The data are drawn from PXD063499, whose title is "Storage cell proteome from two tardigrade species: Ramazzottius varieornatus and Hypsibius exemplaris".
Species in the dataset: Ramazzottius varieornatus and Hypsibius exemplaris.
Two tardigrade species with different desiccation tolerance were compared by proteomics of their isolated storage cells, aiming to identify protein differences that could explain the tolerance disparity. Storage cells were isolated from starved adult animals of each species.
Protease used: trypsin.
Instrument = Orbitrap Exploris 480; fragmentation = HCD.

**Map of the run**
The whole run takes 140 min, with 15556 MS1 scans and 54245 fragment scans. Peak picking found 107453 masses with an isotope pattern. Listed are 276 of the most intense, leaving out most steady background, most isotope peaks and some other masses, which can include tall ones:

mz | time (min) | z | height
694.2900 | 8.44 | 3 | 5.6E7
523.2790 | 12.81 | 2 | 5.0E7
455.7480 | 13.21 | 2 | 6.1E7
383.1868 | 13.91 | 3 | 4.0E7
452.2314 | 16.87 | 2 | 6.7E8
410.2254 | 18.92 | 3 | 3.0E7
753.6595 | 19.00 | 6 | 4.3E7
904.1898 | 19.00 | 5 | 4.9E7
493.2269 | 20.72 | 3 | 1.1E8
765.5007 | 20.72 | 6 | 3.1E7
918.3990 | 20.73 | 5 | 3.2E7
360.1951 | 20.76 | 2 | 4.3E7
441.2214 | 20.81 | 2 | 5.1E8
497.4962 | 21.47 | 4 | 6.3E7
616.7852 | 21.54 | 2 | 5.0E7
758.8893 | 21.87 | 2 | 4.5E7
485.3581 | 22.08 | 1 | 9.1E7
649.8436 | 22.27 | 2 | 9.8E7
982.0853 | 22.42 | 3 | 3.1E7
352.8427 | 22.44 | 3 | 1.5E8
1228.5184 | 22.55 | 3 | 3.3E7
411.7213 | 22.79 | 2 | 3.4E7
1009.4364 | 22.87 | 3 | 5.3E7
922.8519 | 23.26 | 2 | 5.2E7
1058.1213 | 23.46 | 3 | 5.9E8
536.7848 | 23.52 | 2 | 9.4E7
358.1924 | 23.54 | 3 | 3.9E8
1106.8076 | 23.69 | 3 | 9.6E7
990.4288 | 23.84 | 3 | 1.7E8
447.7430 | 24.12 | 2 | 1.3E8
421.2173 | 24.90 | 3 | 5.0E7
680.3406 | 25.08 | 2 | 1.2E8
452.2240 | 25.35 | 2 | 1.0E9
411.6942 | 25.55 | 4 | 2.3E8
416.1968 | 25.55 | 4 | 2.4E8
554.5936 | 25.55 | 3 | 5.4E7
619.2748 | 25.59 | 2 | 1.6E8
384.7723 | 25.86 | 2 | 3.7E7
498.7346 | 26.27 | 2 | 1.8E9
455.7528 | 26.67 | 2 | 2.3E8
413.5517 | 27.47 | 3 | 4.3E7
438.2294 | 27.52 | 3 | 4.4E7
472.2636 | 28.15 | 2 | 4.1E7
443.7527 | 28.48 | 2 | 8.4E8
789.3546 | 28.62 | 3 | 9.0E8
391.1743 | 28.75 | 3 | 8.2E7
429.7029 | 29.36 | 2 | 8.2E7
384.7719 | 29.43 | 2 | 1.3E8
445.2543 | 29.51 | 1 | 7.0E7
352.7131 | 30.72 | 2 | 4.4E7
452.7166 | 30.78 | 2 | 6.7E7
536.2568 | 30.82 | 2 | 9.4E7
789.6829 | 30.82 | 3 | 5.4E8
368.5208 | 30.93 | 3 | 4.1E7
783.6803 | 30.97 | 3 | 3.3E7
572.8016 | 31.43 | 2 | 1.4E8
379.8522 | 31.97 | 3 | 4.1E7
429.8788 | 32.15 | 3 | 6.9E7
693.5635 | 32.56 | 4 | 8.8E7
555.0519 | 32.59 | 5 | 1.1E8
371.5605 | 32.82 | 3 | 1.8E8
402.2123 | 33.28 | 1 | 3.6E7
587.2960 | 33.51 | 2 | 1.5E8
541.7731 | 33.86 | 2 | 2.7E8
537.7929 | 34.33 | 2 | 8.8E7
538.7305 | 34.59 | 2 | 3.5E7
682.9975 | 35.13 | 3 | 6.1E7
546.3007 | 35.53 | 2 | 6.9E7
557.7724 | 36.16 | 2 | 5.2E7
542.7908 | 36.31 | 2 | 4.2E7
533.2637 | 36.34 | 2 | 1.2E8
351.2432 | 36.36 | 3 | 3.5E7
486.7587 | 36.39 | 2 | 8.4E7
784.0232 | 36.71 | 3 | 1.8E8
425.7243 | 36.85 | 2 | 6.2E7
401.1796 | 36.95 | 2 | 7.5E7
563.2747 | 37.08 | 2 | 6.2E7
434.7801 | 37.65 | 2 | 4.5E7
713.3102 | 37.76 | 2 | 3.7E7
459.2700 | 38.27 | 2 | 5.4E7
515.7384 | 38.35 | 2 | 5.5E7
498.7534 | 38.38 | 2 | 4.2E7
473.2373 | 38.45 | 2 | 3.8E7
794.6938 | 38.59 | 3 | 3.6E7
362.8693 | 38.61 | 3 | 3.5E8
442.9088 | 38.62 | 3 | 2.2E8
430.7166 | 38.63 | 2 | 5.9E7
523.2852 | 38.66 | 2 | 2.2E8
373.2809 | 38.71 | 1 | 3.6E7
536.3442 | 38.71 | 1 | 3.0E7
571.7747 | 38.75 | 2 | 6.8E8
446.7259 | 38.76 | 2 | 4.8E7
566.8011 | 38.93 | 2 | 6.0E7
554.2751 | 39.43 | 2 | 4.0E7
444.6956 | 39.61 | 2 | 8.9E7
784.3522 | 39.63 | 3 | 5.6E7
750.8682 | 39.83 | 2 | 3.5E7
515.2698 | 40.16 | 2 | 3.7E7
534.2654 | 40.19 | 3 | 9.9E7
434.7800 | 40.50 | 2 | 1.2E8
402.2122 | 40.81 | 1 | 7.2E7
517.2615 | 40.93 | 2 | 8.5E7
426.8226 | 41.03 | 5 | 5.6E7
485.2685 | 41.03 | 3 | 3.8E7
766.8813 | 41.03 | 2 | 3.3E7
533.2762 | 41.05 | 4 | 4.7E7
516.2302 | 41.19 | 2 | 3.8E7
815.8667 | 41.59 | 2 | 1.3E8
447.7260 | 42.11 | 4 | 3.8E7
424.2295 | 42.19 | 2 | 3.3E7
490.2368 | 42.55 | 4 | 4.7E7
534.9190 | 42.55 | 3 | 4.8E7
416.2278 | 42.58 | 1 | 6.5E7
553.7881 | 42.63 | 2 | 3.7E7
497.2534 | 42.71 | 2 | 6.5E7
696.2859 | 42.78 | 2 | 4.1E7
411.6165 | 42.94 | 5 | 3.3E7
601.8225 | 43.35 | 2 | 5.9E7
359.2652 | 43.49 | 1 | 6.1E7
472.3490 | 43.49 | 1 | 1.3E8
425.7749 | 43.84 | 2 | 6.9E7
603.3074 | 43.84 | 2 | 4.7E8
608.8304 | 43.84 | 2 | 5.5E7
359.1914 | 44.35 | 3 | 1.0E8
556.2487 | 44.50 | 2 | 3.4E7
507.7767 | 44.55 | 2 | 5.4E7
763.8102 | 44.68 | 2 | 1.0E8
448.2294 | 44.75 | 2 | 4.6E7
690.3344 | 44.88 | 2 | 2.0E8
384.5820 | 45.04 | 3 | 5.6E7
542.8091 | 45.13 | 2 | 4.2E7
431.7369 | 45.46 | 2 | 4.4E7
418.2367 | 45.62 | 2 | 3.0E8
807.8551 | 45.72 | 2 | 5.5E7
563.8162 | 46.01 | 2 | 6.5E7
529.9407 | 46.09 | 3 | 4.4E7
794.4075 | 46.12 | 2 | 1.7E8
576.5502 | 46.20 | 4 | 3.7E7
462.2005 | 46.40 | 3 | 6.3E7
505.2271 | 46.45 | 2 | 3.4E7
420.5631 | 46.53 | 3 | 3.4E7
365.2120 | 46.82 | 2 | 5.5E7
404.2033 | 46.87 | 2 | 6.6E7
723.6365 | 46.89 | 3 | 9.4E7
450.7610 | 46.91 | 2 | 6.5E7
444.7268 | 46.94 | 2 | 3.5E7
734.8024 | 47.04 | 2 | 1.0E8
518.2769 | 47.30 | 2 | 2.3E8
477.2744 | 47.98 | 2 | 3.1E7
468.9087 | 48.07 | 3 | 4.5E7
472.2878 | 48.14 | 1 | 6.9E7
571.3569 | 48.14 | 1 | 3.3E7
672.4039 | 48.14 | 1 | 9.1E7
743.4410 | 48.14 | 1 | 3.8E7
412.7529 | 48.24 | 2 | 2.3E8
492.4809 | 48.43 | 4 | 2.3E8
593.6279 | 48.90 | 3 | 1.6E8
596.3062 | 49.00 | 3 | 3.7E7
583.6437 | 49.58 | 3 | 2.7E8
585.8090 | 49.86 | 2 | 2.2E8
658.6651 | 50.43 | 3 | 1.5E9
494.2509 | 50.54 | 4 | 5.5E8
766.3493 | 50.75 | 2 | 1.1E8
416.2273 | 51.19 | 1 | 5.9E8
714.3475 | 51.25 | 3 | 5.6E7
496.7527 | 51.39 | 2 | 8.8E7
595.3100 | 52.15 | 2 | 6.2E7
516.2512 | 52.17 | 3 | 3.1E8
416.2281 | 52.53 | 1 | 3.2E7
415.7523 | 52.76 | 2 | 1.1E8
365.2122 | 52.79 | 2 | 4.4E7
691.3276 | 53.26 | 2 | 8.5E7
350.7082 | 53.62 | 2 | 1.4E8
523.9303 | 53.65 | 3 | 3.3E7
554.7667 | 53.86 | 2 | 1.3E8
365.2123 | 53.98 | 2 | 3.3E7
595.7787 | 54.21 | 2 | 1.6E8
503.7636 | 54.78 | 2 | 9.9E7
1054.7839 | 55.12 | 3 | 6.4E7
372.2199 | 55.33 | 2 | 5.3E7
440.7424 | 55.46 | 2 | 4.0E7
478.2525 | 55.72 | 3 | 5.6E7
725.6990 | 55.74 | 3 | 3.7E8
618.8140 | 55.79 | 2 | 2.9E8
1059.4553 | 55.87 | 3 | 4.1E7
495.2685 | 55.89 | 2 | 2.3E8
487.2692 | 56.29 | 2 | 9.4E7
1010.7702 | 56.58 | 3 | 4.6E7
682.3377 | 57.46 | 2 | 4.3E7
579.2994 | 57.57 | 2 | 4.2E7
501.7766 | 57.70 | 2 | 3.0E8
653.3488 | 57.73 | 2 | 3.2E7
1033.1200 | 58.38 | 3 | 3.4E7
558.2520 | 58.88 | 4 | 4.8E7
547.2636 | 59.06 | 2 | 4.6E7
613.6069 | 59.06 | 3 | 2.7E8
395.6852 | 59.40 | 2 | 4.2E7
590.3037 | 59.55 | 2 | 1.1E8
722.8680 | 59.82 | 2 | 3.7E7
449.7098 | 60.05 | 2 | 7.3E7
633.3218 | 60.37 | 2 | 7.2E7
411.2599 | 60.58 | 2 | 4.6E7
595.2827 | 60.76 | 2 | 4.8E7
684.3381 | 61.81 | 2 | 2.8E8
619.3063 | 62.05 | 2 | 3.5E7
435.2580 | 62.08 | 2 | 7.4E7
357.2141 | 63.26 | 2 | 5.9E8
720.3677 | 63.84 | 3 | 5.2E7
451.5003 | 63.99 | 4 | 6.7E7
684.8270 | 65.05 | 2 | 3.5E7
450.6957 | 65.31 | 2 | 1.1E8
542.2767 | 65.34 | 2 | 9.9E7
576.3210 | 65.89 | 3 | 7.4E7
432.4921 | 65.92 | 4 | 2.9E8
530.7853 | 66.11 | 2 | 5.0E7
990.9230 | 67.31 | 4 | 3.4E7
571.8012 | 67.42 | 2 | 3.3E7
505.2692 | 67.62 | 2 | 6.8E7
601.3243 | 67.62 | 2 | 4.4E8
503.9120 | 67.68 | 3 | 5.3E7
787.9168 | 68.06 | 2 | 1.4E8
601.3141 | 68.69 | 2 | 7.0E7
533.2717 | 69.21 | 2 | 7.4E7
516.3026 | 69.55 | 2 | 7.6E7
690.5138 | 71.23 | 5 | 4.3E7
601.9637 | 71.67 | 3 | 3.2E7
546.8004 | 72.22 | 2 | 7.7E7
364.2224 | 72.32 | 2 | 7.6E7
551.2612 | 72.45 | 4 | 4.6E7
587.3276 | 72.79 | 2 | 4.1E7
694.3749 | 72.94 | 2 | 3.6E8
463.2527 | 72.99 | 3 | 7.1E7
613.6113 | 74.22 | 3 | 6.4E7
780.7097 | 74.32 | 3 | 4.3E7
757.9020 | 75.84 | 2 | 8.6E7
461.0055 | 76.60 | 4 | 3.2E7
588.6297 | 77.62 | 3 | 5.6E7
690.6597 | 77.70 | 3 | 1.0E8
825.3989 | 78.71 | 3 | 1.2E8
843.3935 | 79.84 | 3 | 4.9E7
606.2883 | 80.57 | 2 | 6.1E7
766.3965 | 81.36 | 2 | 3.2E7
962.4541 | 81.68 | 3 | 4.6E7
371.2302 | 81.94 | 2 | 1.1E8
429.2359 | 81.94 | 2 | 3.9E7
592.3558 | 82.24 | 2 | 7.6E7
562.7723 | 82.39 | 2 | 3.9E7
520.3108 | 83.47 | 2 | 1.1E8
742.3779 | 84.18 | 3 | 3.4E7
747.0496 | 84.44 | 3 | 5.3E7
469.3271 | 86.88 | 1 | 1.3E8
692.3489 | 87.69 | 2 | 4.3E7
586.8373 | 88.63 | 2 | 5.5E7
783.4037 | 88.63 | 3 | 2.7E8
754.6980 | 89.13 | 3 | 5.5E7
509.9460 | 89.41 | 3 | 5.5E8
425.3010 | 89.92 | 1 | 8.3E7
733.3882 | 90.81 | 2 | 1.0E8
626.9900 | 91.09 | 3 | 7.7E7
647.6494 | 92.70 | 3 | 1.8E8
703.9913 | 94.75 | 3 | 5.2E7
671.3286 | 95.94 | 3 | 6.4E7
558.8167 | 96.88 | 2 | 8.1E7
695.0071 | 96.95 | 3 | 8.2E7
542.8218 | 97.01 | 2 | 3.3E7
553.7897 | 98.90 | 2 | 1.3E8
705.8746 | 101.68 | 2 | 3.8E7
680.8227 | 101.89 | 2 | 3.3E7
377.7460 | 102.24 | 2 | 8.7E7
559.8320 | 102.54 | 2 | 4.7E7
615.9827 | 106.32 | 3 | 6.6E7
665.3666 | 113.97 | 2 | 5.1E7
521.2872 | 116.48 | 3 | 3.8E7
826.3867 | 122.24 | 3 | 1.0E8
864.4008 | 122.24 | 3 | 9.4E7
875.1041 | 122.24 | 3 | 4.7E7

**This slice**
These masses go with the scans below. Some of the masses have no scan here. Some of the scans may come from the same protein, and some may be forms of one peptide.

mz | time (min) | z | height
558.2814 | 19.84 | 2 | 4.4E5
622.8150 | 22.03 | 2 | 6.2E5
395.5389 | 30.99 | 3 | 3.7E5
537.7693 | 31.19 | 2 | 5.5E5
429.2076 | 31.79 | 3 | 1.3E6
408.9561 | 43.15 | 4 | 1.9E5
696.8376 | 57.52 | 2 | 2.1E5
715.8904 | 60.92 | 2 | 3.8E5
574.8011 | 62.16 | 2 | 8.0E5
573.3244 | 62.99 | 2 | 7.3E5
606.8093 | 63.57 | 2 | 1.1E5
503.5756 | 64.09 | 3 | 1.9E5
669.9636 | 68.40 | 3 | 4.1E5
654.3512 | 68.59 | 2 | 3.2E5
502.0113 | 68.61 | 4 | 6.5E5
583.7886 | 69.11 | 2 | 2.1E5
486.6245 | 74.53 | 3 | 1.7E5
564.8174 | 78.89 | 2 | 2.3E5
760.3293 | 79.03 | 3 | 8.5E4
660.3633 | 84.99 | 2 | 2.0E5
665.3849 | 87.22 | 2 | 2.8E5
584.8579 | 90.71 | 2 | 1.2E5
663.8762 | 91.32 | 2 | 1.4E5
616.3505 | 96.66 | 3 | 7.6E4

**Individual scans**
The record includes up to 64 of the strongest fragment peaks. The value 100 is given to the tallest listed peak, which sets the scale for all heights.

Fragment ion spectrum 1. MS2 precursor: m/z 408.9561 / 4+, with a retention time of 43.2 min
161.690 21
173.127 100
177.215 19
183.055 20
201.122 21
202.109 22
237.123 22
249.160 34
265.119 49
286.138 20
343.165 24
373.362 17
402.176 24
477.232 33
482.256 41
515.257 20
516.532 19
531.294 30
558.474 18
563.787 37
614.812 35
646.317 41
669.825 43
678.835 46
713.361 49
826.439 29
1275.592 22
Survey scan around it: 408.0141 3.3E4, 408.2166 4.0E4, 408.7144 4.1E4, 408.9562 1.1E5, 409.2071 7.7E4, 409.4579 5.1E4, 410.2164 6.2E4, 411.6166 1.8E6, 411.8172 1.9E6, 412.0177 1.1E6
Proposed sequence: IYETYHLHVTNDK [near certain, 98%]
Assignments:
249.160 a2
402.176 int TYH
477.232 y4
482.256 y8(2+)
563.787 y9(2+)
669.825 y11-H2O(2+)
678.835 y11(2+)
713.361 y6
826.439 y7

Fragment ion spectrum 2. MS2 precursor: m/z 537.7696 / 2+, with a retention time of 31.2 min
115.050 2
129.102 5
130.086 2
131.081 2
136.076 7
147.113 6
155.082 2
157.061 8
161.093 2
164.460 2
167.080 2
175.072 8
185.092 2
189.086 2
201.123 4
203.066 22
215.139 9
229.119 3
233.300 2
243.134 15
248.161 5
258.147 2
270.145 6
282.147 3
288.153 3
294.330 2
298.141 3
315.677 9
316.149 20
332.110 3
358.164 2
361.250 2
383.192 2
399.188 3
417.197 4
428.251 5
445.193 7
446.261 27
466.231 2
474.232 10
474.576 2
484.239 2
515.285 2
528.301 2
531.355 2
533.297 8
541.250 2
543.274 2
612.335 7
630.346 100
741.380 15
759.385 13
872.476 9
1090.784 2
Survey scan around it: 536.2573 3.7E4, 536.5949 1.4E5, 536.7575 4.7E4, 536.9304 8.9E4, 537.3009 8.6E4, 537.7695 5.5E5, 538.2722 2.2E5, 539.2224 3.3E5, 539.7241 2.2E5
Proposed sequence: SDLEPSPTTK [near certain, 99%]
Assignments:
129.102 y1-H2O
130.086 y1-NH3
147.113 y1
175.072 a2
185.092 int PS
201.123 int DL-CO
203.066 b2
215.139 int LE-CO
229.119 int DL
243.134 int LE
248.161 y2
258.147 y5-H2O(2+)
282.147 int PSP
288.153 a3
298.141 b3-H2O
315.677 y6(2+)
316.149 b3
358.164 int DLE
383.192 int PSPT
417.197 a4
428.251 y4-H2O
445.193 b4
446.261 y4
484.239 int PSPTT
515.285 y5-H2O
533.297 y5
612.335 y6-H2O
630.346 y6
741.380 y7-H2O
759.385 y7
872.476 y8

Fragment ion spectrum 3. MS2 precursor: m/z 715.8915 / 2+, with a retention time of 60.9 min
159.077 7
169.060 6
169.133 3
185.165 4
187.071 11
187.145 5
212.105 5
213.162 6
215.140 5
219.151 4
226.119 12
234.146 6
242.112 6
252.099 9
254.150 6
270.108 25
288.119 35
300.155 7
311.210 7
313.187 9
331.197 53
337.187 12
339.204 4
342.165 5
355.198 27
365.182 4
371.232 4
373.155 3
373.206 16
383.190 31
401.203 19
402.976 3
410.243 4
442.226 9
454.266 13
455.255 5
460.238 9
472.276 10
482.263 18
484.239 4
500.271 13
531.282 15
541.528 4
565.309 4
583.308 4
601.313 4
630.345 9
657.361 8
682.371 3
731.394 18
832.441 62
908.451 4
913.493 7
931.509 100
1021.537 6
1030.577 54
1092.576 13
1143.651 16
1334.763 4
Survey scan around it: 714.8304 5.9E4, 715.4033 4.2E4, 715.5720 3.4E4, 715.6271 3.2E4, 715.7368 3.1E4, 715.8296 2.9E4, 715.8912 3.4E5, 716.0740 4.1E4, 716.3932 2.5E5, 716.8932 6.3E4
Proposed sequence: EGTLVVTTVAEPSK [near certain, 99%]
Assignments:
159.077 a2
169.060 b2-H2O
185.165 int LV-CO
187.071 b2
187.145 int TL-CO
213.162 int LV
215.140 int TL
234.146 y2
270.108 b3-H2O
288.119 b3
300.155 int VAE
313.187 y3-H2O
331.197 y3
373.206 a4
383.190 b4-H2O
401.203 b4
442.226 y4-H2O
460.238 y4
472.276 a5
482.263 b5-H2O
500.271 b5
531.282 y5
630.345 y6
682.371 b7-H2O
731.394 y7
832.441 y8
913.493 y9-H2O
931.509 y9
1030.577 y10
1143.651 y11

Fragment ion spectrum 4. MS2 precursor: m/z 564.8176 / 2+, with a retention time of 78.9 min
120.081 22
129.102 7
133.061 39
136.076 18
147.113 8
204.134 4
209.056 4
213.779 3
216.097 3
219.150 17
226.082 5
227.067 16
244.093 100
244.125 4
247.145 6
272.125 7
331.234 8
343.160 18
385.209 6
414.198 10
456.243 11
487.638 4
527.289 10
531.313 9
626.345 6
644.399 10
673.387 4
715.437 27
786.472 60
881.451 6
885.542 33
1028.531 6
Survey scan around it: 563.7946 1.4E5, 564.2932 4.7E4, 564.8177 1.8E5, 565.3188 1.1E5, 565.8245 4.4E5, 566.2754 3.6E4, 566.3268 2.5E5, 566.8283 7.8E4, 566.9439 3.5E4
Proposed sequence: DQVAAIAEAIK [near certain, 99%]
Assignments:
129.102 y1-H2O
147.113 y1
216.097 a2
226.082 b2-H2O
227.067 b2-NH3
244.093 b2
272.125 int AEA
331.234 y3
343.160 b3
385.209 int AIAE
414.198 b4
531.313 y5
644.399 y6
715.437 y7
786.472 y8
885.542 y9

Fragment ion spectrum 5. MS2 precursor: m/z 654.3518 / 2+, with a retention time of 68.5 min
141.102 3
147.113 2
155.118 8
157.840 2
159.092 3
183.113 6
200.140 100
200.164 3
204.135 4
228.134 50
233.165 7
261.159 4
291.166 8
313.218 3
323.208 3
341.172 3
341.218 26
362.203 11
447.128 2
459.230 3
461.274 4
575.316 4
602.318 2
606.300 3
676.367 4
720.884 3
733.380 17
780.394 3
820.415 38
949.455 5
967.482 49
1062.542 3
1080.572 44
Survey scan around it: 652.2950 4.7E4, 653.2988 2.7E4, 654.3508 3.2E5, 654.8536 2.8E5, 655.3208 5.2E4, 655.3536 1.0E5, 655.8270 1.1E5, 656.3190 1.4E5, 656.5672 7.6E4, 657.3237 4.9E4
Proposed sequence: NILFSGTNVASGK [near certain, 99%]
Assignments:
147.113 y1
200.140 a2
204.135 y2
228.134 b2
233.165 int LF-CO
261.159 int LF
291.166 y3
313.218 a3
323.208 b3-H2O
341.218 b3
362.203 y4
461.274 y5
575.316 b5
676.367 y7
733.380 b7
820.415 y9
949.455 y10-H2O
967.482 y10
1062.542 y11-H2O
1080.572 y11

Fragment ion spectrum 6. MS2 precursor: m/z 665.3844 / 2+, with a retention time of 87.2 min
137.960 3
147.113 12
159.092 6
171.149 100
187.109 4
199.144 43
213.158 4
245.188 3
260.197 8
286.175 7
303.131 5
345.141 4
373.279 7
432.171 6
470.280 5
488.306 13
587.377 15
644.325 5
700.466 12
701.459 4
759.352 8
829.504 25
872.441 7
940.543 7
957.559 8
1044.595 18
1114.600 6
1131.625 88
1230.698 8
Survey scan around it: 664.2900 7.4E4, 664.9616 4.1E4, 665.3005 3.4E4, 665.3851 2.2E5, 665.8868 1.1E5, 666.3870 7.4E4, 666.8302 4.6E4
Proposed sequence: VVSSQEIVDIIK [near certain, 99%]
Assignments:
147.113 y1
171.149 a2
187.109 int VS
199.144 b2
213.158 int IV
260.197 y2
286.175 b3
303.131 int SSQ
345.141 int SQE
373.279 y3
432.171 int SSQE
470.280 y8-H2O(2+)
488.306 y4
587.377 y5
700.466 y6
829.504 y7
940.543 y8-NH3
957.559 y8
1044.595 y9
1114.600 y10-NH3
1131.625 y10
1230.698 y11

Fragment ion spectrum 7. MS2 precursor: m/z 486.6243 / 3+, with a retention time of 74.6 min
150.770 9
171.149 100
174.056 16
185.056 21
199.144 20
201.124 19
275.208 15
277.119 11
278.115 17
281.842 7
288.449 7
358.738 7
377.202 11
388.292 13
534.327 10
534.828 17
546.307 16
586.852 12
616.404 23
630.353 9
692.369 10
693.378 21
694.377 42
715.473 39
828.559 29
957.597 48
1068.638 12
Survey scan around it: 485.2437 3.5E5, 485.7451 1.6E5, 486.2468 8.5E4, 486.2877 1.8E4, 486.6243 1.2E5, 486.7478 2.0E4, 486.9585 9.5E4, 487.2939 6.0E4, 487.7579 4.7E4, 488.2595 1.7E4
Against scan 6, this peptide measures about 128.10 Da heavier. Recurring here: scan 6's b2. Moved by the same mass: that scan's y1 to 275.208 (y2 here), y2 to 388.292 (y3 here), y4 to 616.404 (y5 here), y5 to 715.473 (y6 here), y6 to 828.559 (y7 here).
Proposed sequence: VVSSQEIVDIIKK [near certain, 99%]
Assignments:
171.149 a2
199.144 b2
275.208 y2
388.292 y3
534.327 y9-H2O(2+)
534.828 y9-NH3(2+)
586.852 y10(2+)
616.404 y5
715.473 y6
828.559 y7
957.597 y8
1068.638 y9-NH3

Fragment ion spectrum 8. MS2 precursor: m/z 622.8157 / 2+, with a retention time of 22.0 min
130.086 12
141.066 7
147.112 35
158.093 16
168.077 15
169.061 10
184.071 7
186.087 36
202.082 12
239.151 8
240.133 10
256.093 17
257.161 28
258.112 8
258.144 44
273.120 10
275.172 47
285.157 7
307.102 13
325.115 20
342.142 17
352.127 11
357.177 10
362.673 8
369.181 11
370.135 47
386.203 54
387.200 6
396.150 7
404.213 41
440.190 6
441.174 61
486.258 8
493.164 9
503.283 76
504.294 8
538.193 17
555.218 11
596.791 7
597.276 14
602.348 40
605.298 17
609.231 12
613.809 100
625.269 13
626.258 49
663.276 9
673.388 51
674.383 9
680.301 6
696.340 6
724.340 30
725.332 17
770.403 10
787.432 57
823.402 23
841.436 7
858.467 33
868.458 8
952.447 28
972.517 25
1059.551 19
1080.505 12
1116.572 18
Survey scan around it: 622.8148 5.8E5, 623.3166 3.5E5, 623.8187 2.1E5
Proposed sequence: QGSNANAVVEQK [near certain, 99%]
Assignments:
130.086 y1-NH3
147.112 y1
158.093 a2
168.077 b2-H2O
169.061 b2-NH3
184.071 int SN-H2O
186.087 b2
202.082 int SN
256.093 b3-NH3
257.161 y2-H2O
258.144 y2-NH3
273.120 b3
275.172 y2
285.157 int NAV
357.177 int VEQ
370.135 b4-NH3
386.203 y3-H2O
404.213 y3
440.190 b5-H2O
441.174 b5-NH3
486.258 y4-NH3
503.283 y4
555.218 b6-NH3
602.348 y5
613.809 precursor-H2O(2+)
625.269 b7-H2O
626.258 b7-NH3
673.388 y6
724.340 b8-H2O
770.403 y7-NH3
787.432 y7
823.402 b9-H2O
841.436 y8-NH3
858.467 y8
952.447 b10-H2O
972.517 y9
1059.551 y10
1080.505 b11-H2O
1116.572 y11

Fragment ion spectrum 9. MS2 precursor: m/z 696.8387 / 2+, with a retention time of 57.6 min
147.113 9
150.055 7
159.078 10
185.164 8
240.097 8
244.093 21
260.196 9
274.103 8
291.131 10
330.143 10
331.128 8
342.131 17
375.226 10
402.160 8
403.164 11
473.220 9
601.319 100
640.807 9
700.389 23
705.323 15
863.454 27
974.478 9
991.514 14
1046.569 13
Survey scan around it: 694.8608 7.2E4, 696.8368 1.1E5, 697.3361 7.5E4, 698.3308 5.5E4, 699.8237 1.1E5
Proposed sequence: ASDQQYVPEDLK [near certain, 99%]
Assignments:
147.113 y1
159.078 b2
244.093 int DQ
260.196 y2
274.103 b3
342.131 int PED
375.226 y3
402.160 b4
601.319 y5
700.389 y6
863.454 y7
974.478 y8-NH3
991.514 y8

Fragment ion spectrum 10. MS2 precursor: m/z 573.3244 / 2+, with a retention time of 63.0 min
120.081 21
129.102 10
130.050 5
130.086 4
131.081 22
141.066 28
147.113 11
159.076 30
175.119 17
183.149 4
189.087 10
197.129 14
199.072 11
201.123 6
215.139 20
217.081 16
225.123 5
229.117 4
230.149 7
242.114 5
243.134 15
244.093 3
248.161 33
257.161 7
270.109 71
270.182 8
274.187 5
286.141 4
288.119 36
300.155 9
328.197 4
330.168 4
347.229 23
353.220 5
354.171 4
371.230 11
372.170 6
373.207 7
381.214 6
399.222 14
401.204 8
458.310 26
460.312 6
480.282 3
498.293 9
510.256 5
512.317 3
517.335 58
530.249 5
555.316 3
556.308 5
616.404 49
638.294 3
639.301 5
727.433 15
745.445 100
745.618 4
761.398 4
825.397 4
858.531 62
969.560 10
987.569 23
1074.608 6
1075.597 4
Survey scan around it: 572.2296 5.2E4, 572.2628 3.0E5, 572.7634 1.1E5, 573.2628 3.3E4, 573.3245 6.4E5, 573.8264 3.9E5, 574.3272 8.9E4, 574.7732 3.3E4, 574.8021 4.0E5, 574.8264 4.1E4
Proposed sequence: ASEIEVGLVTK [near certain, 99%]
Assignments:
129.102 y1-H2O
130.086 y1-NH3
131.081 a2
141.066 b2-H2O
147.113 y1
159.076 b2
189.087 int SE-CO
199.072 int SE-H2O
201.123 int VT
215.139 int EI-CO
217.081 int SE
225.123 int EI-H2O
229.117 int EV
230.149 y2-H2O
243.134 int EI
248.161 y2
270.109 b3-H2O
270.182 int VGL
286.141 int EVG
288.119 b3
330.168 int SEI
347.229 y3
371.230 int GLVT
373.207 a4
399.222 int IEVG
401.204 b4
460.312 y4
517.335 y5
530.249 b5
616.404 y6
727.433 y7-H2O
745.445 y7
858.531 y8
969.560 y9-H2O
987.569 y9
1074.608 y10

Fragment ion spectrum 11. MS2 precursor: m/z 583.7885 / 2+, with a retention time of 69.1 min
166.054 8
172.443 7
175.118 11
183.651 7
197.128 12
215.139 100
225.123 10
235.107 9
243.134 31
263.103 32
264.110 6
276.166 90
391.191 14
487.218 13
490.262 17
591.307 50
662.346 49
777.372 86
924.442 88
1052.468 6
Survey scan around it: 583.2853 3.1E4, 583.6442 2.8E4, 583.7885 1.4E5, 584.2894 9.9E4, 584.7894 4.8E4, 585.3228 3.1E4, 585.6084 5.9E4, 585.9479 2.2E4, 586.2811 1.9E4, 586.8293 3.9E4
Proposed sequence: ELFDATVDTR [near certain, 99%]
Assignments:
175.118 y1
215.139 a2
225.123 b2-H2O
235.107 int FD-CO
243.134 b2
263.103 int FD
276.166 y2
391.191 y3
487.218 b4-H2O
490.262 y4
591.307 y5
662.346 y6
777.372 y7
924.442 y8

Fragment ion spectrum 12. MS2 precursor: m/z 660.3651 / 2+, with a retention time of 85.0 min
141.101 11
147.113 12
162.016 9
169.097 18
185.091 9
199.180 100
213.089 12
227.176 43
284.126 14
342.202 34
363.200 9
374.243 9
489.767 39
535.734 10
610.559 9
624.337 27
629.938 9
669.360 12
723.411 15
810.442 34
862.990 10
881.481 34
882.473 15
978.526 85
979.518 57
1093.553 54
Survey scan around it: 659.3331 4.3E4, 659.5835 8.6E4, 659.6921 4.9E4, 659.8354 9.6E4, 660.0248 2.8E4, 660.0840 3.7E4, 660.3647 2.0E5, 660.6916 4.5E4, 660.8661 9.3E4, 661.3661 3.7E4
Proposed sequence: LLDPASVSNLYK [near certain, 99%]
Assignments:
141.101 int PA-CO
147.113 y1
169.097 int PA
185.091 int DP-CO
199.180 a2
213.089 int DP
227.176 b2
284.126 int DPA
342.202 b3
489.767 y9(2+)
624.337 y5
723.411 y6
810.442 y7
881.481 y8
978.526 y9
1093.553 y10

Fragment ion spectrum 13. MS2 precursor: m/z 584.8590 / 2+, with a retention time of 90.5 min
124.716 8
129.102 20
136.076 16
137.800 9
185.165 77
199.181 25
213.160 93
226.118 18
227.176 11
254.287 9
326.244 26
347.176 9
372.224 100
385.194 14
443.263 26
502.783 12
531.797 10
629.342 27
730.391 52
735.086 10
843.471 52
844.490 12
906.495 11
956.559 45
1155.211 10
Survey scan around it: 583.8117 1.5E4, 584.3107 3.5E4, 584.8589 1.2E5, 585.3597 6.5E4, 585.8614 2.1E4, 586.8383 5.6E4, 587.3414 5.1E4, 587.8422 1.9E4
Proposed sequence: VLILTWAPQK [near certain, 99%]
Assignments:
129.102 y1-H2O
185.165 a2
199.181 int LI-CO
213.160 b2
226.118 int PQ
227.176 int LI
326.244 b3
372.224 y3
443.263 y4
629.342 y5
730.391 y6
843.471 y7
956.559 y8

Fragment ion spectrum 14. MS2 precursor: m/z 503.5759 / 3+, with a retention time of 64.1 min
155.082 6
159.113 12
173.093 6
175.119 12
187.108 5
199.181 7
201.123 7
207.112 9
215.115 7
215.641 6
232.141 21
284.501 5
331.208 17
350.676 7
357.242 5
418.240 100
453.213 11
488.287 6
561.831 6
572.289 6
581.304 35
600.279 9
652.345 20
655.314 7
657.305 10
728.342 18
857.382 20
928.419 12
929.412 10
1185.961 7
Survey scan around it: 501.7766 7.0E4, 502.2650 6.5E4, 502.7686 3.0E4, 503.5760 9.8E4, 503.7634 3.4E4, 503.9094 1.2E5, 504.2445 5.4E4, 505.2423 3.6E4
Proposed sequence: SDLHFGAEAYSVGR [near certain, 99%]
Assignments:
159.113 int SV-CO
175.119 y1
187.108 int SV
215.115 y2-NH3
232.141 y2
331.208 y3
418.240 y4
453.213 b4
581.304 y5
600.279 b5
652.345 y6
657.305 b6
728.342 b7
857.382 b8
928.419 b9

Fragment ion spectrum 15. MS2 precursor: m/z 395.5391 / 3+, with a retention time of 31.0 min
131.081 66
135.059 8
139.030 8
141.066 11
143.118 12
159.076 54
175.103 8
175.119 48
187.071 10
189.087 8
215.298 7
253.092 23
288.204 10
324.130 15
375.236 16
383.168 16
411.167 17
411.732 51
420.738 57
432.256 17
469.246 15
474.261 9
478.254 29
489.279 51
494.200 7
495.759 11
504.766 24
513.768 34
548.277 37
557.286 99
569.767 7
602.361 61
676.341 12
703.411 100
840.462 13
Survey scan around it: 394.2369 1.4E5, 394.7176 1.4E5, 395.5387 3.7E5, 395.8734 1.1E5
Proposed sequence: ASADHTLNSIR [near certain, 99%]
Assignments:
131.081 a2
141.066 b2-H2O
159.076 b2
175.119 y1
187.071 int AD
253.092 int DH
288.204 y2
324.130 int ADH
375.236 y3
411.732 y7-H2O(2+)
420.738 y7(2+)
469.246 y8-H2O(2+)
478.254 y8(2+)
489.279 y4
504.766 y9-H2O(2+)
513.768 y9(2+)
548.277 y10-H2O(2+)
557.286 y10(2+)
602.361 y5
703.411 y6
840.462 y7

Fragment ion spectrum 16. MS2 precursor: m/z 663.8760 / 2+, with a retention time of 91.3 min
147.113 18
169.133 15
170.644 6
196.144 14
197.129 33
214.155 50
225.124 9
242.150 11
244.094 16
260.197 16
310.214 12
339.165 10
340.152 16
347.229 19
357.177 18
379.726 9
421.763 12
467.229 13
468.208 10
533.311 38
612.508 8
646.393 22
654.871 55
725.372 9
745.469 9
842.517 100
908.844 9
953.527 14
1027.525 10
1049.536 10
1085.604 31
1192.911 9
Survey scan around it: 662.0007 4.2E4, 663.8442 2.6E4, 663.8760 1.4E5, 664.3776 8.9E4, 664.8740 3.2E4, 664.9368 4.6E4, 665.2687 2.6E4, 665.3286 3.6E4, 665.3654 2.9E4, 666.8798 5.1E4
Proposed sequence: QLDQPVIWSLK [near certain, 99%]
Assignments:
147.113 y1
169.133 int PV-CO
197.129 int PV
214.155 a2
225.124 b2-NH3
242.150 b2
244.094 int DQ
260.197 y2
310.214 int PVI
339.165 b3-H2O
340.152 b3-NH3
347.229 y3
357.177 b3
421.763 y7(2+)
467.229 b4-H2O
468.208 b4-NH3
533.311 y4
646.393 y5
654.871 precursor-H2O(2+)
745.469 y6
842.517 y7
1049.536 b9-H2O
1085.604 y9

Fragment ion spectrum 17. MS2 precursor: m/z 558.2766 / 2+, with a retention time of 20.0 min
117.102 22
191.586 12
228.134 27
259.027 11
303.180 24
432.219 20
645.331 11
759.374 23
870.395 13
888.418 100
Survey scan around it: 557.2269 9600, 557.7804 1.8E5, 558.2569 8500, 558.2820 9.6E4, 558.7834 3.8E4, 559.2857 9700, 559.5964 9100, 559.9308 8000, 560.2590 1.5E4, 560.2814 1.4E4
Proposed sequence: VQENNVEGAR [near certain, 99%]
Assignments:
228.134 b2
303.180 y3
432.219 y4
645.331 y6
759.374 y7
870.395 b8
888.418 y8

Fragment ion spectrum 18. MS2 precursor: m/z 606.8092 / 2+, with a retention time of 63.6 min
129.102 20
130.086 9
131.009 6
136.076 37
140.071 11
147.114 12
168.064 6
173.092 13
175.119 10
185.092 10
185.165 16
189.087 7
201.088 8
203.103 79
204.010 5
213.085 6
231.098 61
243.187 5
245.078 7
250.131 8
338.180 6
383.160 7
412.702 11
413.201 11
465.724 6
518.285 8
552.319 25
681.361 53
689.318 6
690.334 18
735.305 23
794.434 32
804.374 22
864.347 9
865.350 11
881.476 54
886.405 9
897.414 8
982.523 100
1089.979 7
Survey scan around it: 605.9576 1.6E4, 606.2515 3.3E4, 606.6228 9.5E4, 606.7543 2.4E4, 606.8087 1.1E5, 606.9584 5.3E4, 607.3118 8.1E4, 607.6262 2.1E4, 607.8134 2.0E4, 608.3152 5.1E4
Proposed sequence: TETSIETLYR [near certain, 99%]
Assignments:
136.076 imm. Y
175.119 y1
189.087 int TS
203.103 a2
213.085 b2-H2O
231.098 b2
338.180 y2
552.319 y4
681.361 y5
794.434 y6
881.476 y7
982.523 y8

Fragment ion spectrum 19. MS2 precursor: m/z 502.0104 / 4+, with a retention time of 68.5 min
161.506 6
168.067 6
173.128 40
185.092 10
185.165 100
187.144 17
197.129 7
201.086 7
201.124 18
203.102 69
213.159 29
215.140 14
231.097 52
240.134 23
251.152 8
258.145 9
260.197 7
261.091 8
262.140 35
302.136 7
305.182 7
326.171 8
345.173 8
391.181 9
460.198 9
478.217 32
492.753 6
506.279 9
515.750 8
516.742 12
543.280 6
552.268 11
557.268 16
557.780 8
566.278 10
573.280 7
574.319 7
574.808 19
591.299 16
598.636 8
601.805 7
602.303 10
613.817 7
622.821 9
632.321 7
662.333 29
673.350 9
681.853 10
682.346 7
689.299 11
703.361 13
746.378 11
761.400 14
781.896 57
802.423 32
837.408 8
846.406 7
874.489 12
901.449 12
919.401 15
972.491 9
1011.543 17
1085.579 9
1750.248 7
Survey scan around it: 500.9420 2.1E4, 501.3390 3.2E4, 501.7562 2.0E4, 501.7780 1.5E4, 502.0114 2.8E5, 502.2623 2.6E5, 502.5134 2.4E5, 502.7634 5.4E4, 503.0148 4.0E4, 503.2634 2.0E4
Proposed sequence: VLTEAEVDHHLVALSEKD [near certain, 99%]
Assignments:
173.128 int LS-CO
185.165 a2
187.144 int LT-CO
197.129 int LT-H2O
201.086 int EA
201.124 int LS
213.159 b2
215.140 int LT
231.097 y4-NH3(2+)
240.134 int EK-H2O
251.152 int HL
258.145 int EK
262.140 y2
302.136 int TEA
391.181 y3
460.198 y4-H2O
478.217 y4
506.279 y9(2+)
557.268 b10-H2O(2+)
566.278 b10(2+)
573.280 y5-H2O
574.808 y10(2+)
591.299 y5
613.817 b11-H2O(2+)
622.821 b11(2+)
632.321 y11(2+)
662.333 y6
673.350 y12-NH3(2+)
681.853 y12(2+)
746.378 y13(2+)
761.400 y7
781.896 y14(2+)
837.408 y15-H2O(2+)
846.406 y15(2+)
874.489 y8
1011.543 y9

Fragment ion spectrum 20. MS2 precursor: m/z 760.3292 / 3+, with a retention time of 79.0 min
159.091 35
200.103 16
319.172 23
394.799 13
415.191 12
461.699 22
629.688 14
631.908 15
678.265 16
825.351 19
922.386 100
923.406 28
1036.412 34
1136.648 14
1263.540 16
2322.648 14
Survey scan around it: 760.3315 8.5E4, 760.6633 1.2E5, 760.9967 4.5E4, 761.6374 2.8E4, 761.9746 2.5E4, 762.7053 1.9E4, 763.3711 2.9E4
Proposed sequence: AQSQAANNQSGWNPFEDDGSR [very likely, 90%]
Assignments:
159.091 imm. W
200.103 b2
319.172 y3
415.191 b4
461.699 y8(2+)
678.265 y6
922.386 y8
1036.412 y9

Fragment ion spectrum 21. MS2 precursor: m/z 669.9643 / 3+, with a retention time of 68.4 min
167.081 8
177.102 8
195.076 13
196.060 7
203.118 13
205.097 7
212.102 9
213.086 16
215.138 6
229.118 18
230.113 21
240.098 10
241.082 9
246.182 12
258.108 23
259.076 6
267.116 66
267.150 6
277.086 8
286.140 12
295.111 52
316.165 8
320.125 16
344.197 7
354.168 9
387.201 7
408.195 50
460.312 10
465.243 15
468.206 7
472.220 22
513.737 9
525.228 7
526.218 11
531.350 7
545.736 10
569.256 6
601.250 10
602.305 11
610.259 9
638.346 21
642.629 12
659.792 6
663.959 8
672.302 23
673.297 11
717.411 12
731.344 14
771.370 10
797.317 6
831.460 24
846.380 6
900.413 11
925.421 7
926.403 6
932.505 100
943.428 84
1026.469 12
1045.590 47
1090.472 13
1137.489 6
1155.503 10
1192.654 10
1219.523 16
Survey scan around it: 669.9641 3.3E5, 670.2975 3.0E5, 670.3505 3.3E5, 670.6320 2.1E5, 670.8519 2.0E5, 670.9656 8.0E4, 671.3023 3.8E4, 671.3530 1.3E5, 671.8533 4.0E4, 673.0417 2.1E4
Proposed sequence: QELDGFVEM(ox)PDEHGNFK [near certain, 99%]
Assignments:
230.113 a2
240.098 b2-H2O
241.082 b2-NH3
258.108 b2
286.140 int LDG
320.125 int DGF
354.168 b3-NH3
465.243 y4
468.206 b4-H2O
472.220 y8(2+)
513.737 y9-CH4SO(2+)
525.228 b5-H2O
526.218 b5-NH3
545.736 y9(2+)
601.250 y10-H2O(2+)
602.305 y5
610.259 y10(2+)
659.792 y11(2+)
663.959 precursor-H2O(3+)
672.302 b6-H2O
731.344 y6
771.370 b7-H2O
846.380 y7
900.413 b8-H2O
925.421 y8-H2O
926.403 y8-NH3
943.428 y8
1026.469 y9-CH4SO
1090.472 y9
1155.503 y10-CH4SO
1219.523 y10
Further peaks fit a co-eluting peptide: M(ox)FITNDAATIVK, 2+, precursor 670.35. Ions: y2 246.182, b2 295.111, b3 408.195, y4 460.312, y5 531.350, y7 717.411, y8 831.460, y9 932.505, y10 1045.590, y11 1192.654

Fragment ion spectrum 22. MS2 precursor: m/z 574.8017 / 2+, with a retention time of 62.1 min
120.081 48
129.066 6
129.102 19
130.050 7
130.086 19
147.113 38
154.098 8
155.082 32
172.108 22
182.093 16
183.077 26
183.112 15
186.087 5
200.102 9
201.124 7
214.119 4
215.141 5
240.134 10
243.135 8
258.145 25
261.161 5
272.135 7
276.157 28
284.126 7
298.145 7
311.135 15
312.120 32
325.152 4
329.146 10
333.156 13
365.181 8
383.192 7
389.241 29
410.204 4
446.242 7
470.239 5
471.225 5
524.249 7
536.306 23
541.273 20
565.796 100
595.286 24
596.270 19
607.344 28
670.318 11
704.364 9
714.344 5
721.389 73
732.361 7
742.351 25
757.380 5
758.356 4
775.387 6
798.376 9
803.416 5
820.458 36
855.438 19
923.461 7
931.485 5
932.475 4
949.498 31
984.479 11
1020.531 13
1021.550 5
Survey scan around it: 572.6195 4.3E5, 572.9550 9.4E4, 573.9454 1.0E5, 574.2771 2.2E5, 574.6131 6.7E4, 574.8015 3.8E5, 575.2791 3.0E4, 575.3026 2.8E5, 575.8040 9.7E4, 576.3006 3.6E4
Proposed sequence: QAEVNAFLEK [near certain, 99%]
Assignments:
120.081 imm. F
129.102 y1-H2O
130.086 y1-NH3
147.113 y1
172.108 a2
182.093 b2-H2O
183.077 b2-NH3
186.087 int NA
200.102 b2
214.119 int VN
215.141 int LE-CO
243.135 int LE
258.145 y2-H2O
261.161 int FL
276.157 y2
311.135 b3-H2O
312.120 b3-NH3
329.146 b3
333.156 int NAF
389.241 y3
410.204 b4-H2O
446.242 int NAFL
524.249 b5-H2O
536.306 y4
565.796 precursor-H2O(2+)
595.286 b6-H2O
596.270 b6-NH3
607.344 y5
704.364 y6-NH3
721.389 y6
742.351 b7-H2O
820.458 y7
855.438 b8-H2O
931.485 y8-H2O
932.475 y8-NH3
949.498 y8
984.479 b9-H2O
1020.531 y9
Further peaks fit a co-eluting peptide: RDPTAEQFQEELEK, 3+, precursor 573.95. Ions: b2 272.135, b4 470.239, b5 541.273, b6 670.318, y6 775.387, b7 798.376

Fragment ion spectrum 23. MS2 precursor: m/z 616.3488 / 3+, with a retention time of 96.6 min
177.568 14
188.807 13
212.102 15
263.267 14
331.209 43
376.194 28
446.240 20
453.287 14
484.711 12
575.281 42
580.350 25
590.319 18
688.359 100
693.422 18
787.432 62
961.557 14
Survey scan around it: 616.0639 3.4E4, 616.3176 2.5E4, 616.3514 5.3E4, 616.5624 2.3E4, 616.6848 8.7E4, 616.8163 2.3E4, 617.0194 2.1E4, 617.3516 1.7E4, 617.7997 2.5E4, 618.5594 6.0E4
Proposed sequence: IGPNVVIGPNVVIEDGVR [very likely, 90%]
Assignments:
212.102 int PN
331.209 y3
446.240 y4
575.281 y5
580.350 b6
688.359 y6
693.422 b7
787.432 y7
961.557 b10

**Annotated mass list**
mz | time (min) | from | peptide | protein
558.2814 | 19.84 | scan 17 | VQENNVEGAR | UDP-glucuronosyltransferase (A0A1D1VF61)
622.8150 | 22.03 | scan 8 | QGSNANAVVEQK | UDP-glucuronosyltransferase (A0A1D1VF61)
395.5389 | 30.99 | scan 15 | ASADHTLNSIR | BRO1 domain-containing protein (A0A1D1VKS9)
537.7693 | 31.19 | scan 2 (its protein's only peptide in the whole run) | SDLEPSPTTK | Peptidase S1 domain-containing protein (A0A1D1VVJ7) (rests on one peptide)
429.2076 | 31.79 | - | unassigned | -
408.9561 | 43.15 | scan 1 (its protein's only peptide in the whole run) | IYETYHLHVTNDK | Phosphatidylinositol-3-phosphatase SAC1 (A0A1D1VUK0) (rests on one peptide)
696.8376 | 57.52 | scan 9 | ASDQQYVPEDLK | a variant or close relative of UDP-glucuronosyltransferase (A0A1D1VF61)
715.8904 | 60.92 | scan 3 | EGTLVVTTVAEPSK | mannose-1-phosphate guanylyltransferase (A0A1D1UU68)
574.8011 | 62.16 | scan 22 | QAEVNAFLEK | Proteasome subunit alpha type (A0A1D1WB46)
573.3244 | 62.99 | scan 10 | ASEIEVGLVTK | Proteasome subunit alpha type (A0A1D1WB46)
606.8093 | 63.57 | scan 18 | TETSIETLYR | BRO1 domain-containing protein (A0A1D1VKS9)
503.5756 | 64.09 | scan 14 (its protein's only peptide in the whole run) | SDLHFGAEAYSVGR | Peptidase C1A papain C-terminal domain-containing protein (A0A1D1W641) (rests on one peptide)
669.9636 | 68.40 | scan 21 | QELDGFVEM(ox)PDEHGNFK | UDP-glucuronosyltransferase (A0A1D1VF61)
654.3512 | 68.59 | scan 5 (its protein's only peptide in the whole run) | NILFSGTNVASGK | Calcium-transporting ATPase (A0A9X6RKZ4) (rests on one peptide)
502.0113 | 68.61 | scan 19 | VLTEAEVDHHLVALSEKD | Proteasome subunit alpha type (A0A1D1WB46)
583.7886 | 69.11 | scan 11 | ELFDATVDTR | UDP-glucuronosyltransferase (A0A1D1VF61)
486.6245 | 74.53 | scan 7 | VVSSQEIVDIIKK | UDP-glucuronosyltransferase (A0A1D1VF61)
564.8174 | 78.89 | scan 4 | DQVAAIAEAIK | UDP-glucuronosyltransferase (A0A1D1VF61)
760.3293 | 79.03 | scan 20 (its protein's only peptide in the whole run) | AQSQAANNQSGWNPFEDDGSR | t-SNARE coiled-coil homology domain-containing protein (A0A1D1W513) (rests on one peptide)
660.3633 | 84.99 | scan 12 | LLDPASVSNLYK | Proteasome subunit alpha type (A0A1D1WB46)
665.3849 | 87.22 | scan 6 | VVSSQEIVDIIK | UDP-glucuronosyltransferase (A0A1D1VF61)
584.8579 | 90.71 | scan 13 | VLILTWAPQK | UDP-glucuronosyltransferase (A0A1D1VF61)
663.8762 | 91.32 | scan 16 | QLDQPVIWSLK | UDP-glucuronosyltransferase (A0A1D1VF61)
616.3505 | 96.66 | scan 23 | IGPNVVIGPNVVIEDGVR | mannose-1-phosphate guanylyltransferase (A0A1D1UU68)

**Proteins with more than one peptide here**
- Scans 3 and 23: 2 peptides of mannose-1-phosphate guanylyltransferase (RvY_05189-1, A0A1D1UU68). These scans cover residues 129-142 and 266-283 of its 358 residues.
- Scans 4, 6, 7, 8, 9, 11, 13, 16, 17 and 21: 10 peptides of UDP-glucuronosyltransferase (RvY_10536-1, A0A1D1VF61) or of its close relatives.
- Scans 10, 12, 19 and 22: 4 peptides of Proteasome subunit alpha type (RvY_18356-1, A0A1D1WB46). These scans cover residues 60-71, 172-181, 212-222 and 229-246 of its 246 residues.
- Scans 15 and 18: 2 peptides of BRO1 domain-containing protein (RvY_12811-1, A0A1D1VKS9). These scans cover residues 43-53 and 70-79 of its 380 residues.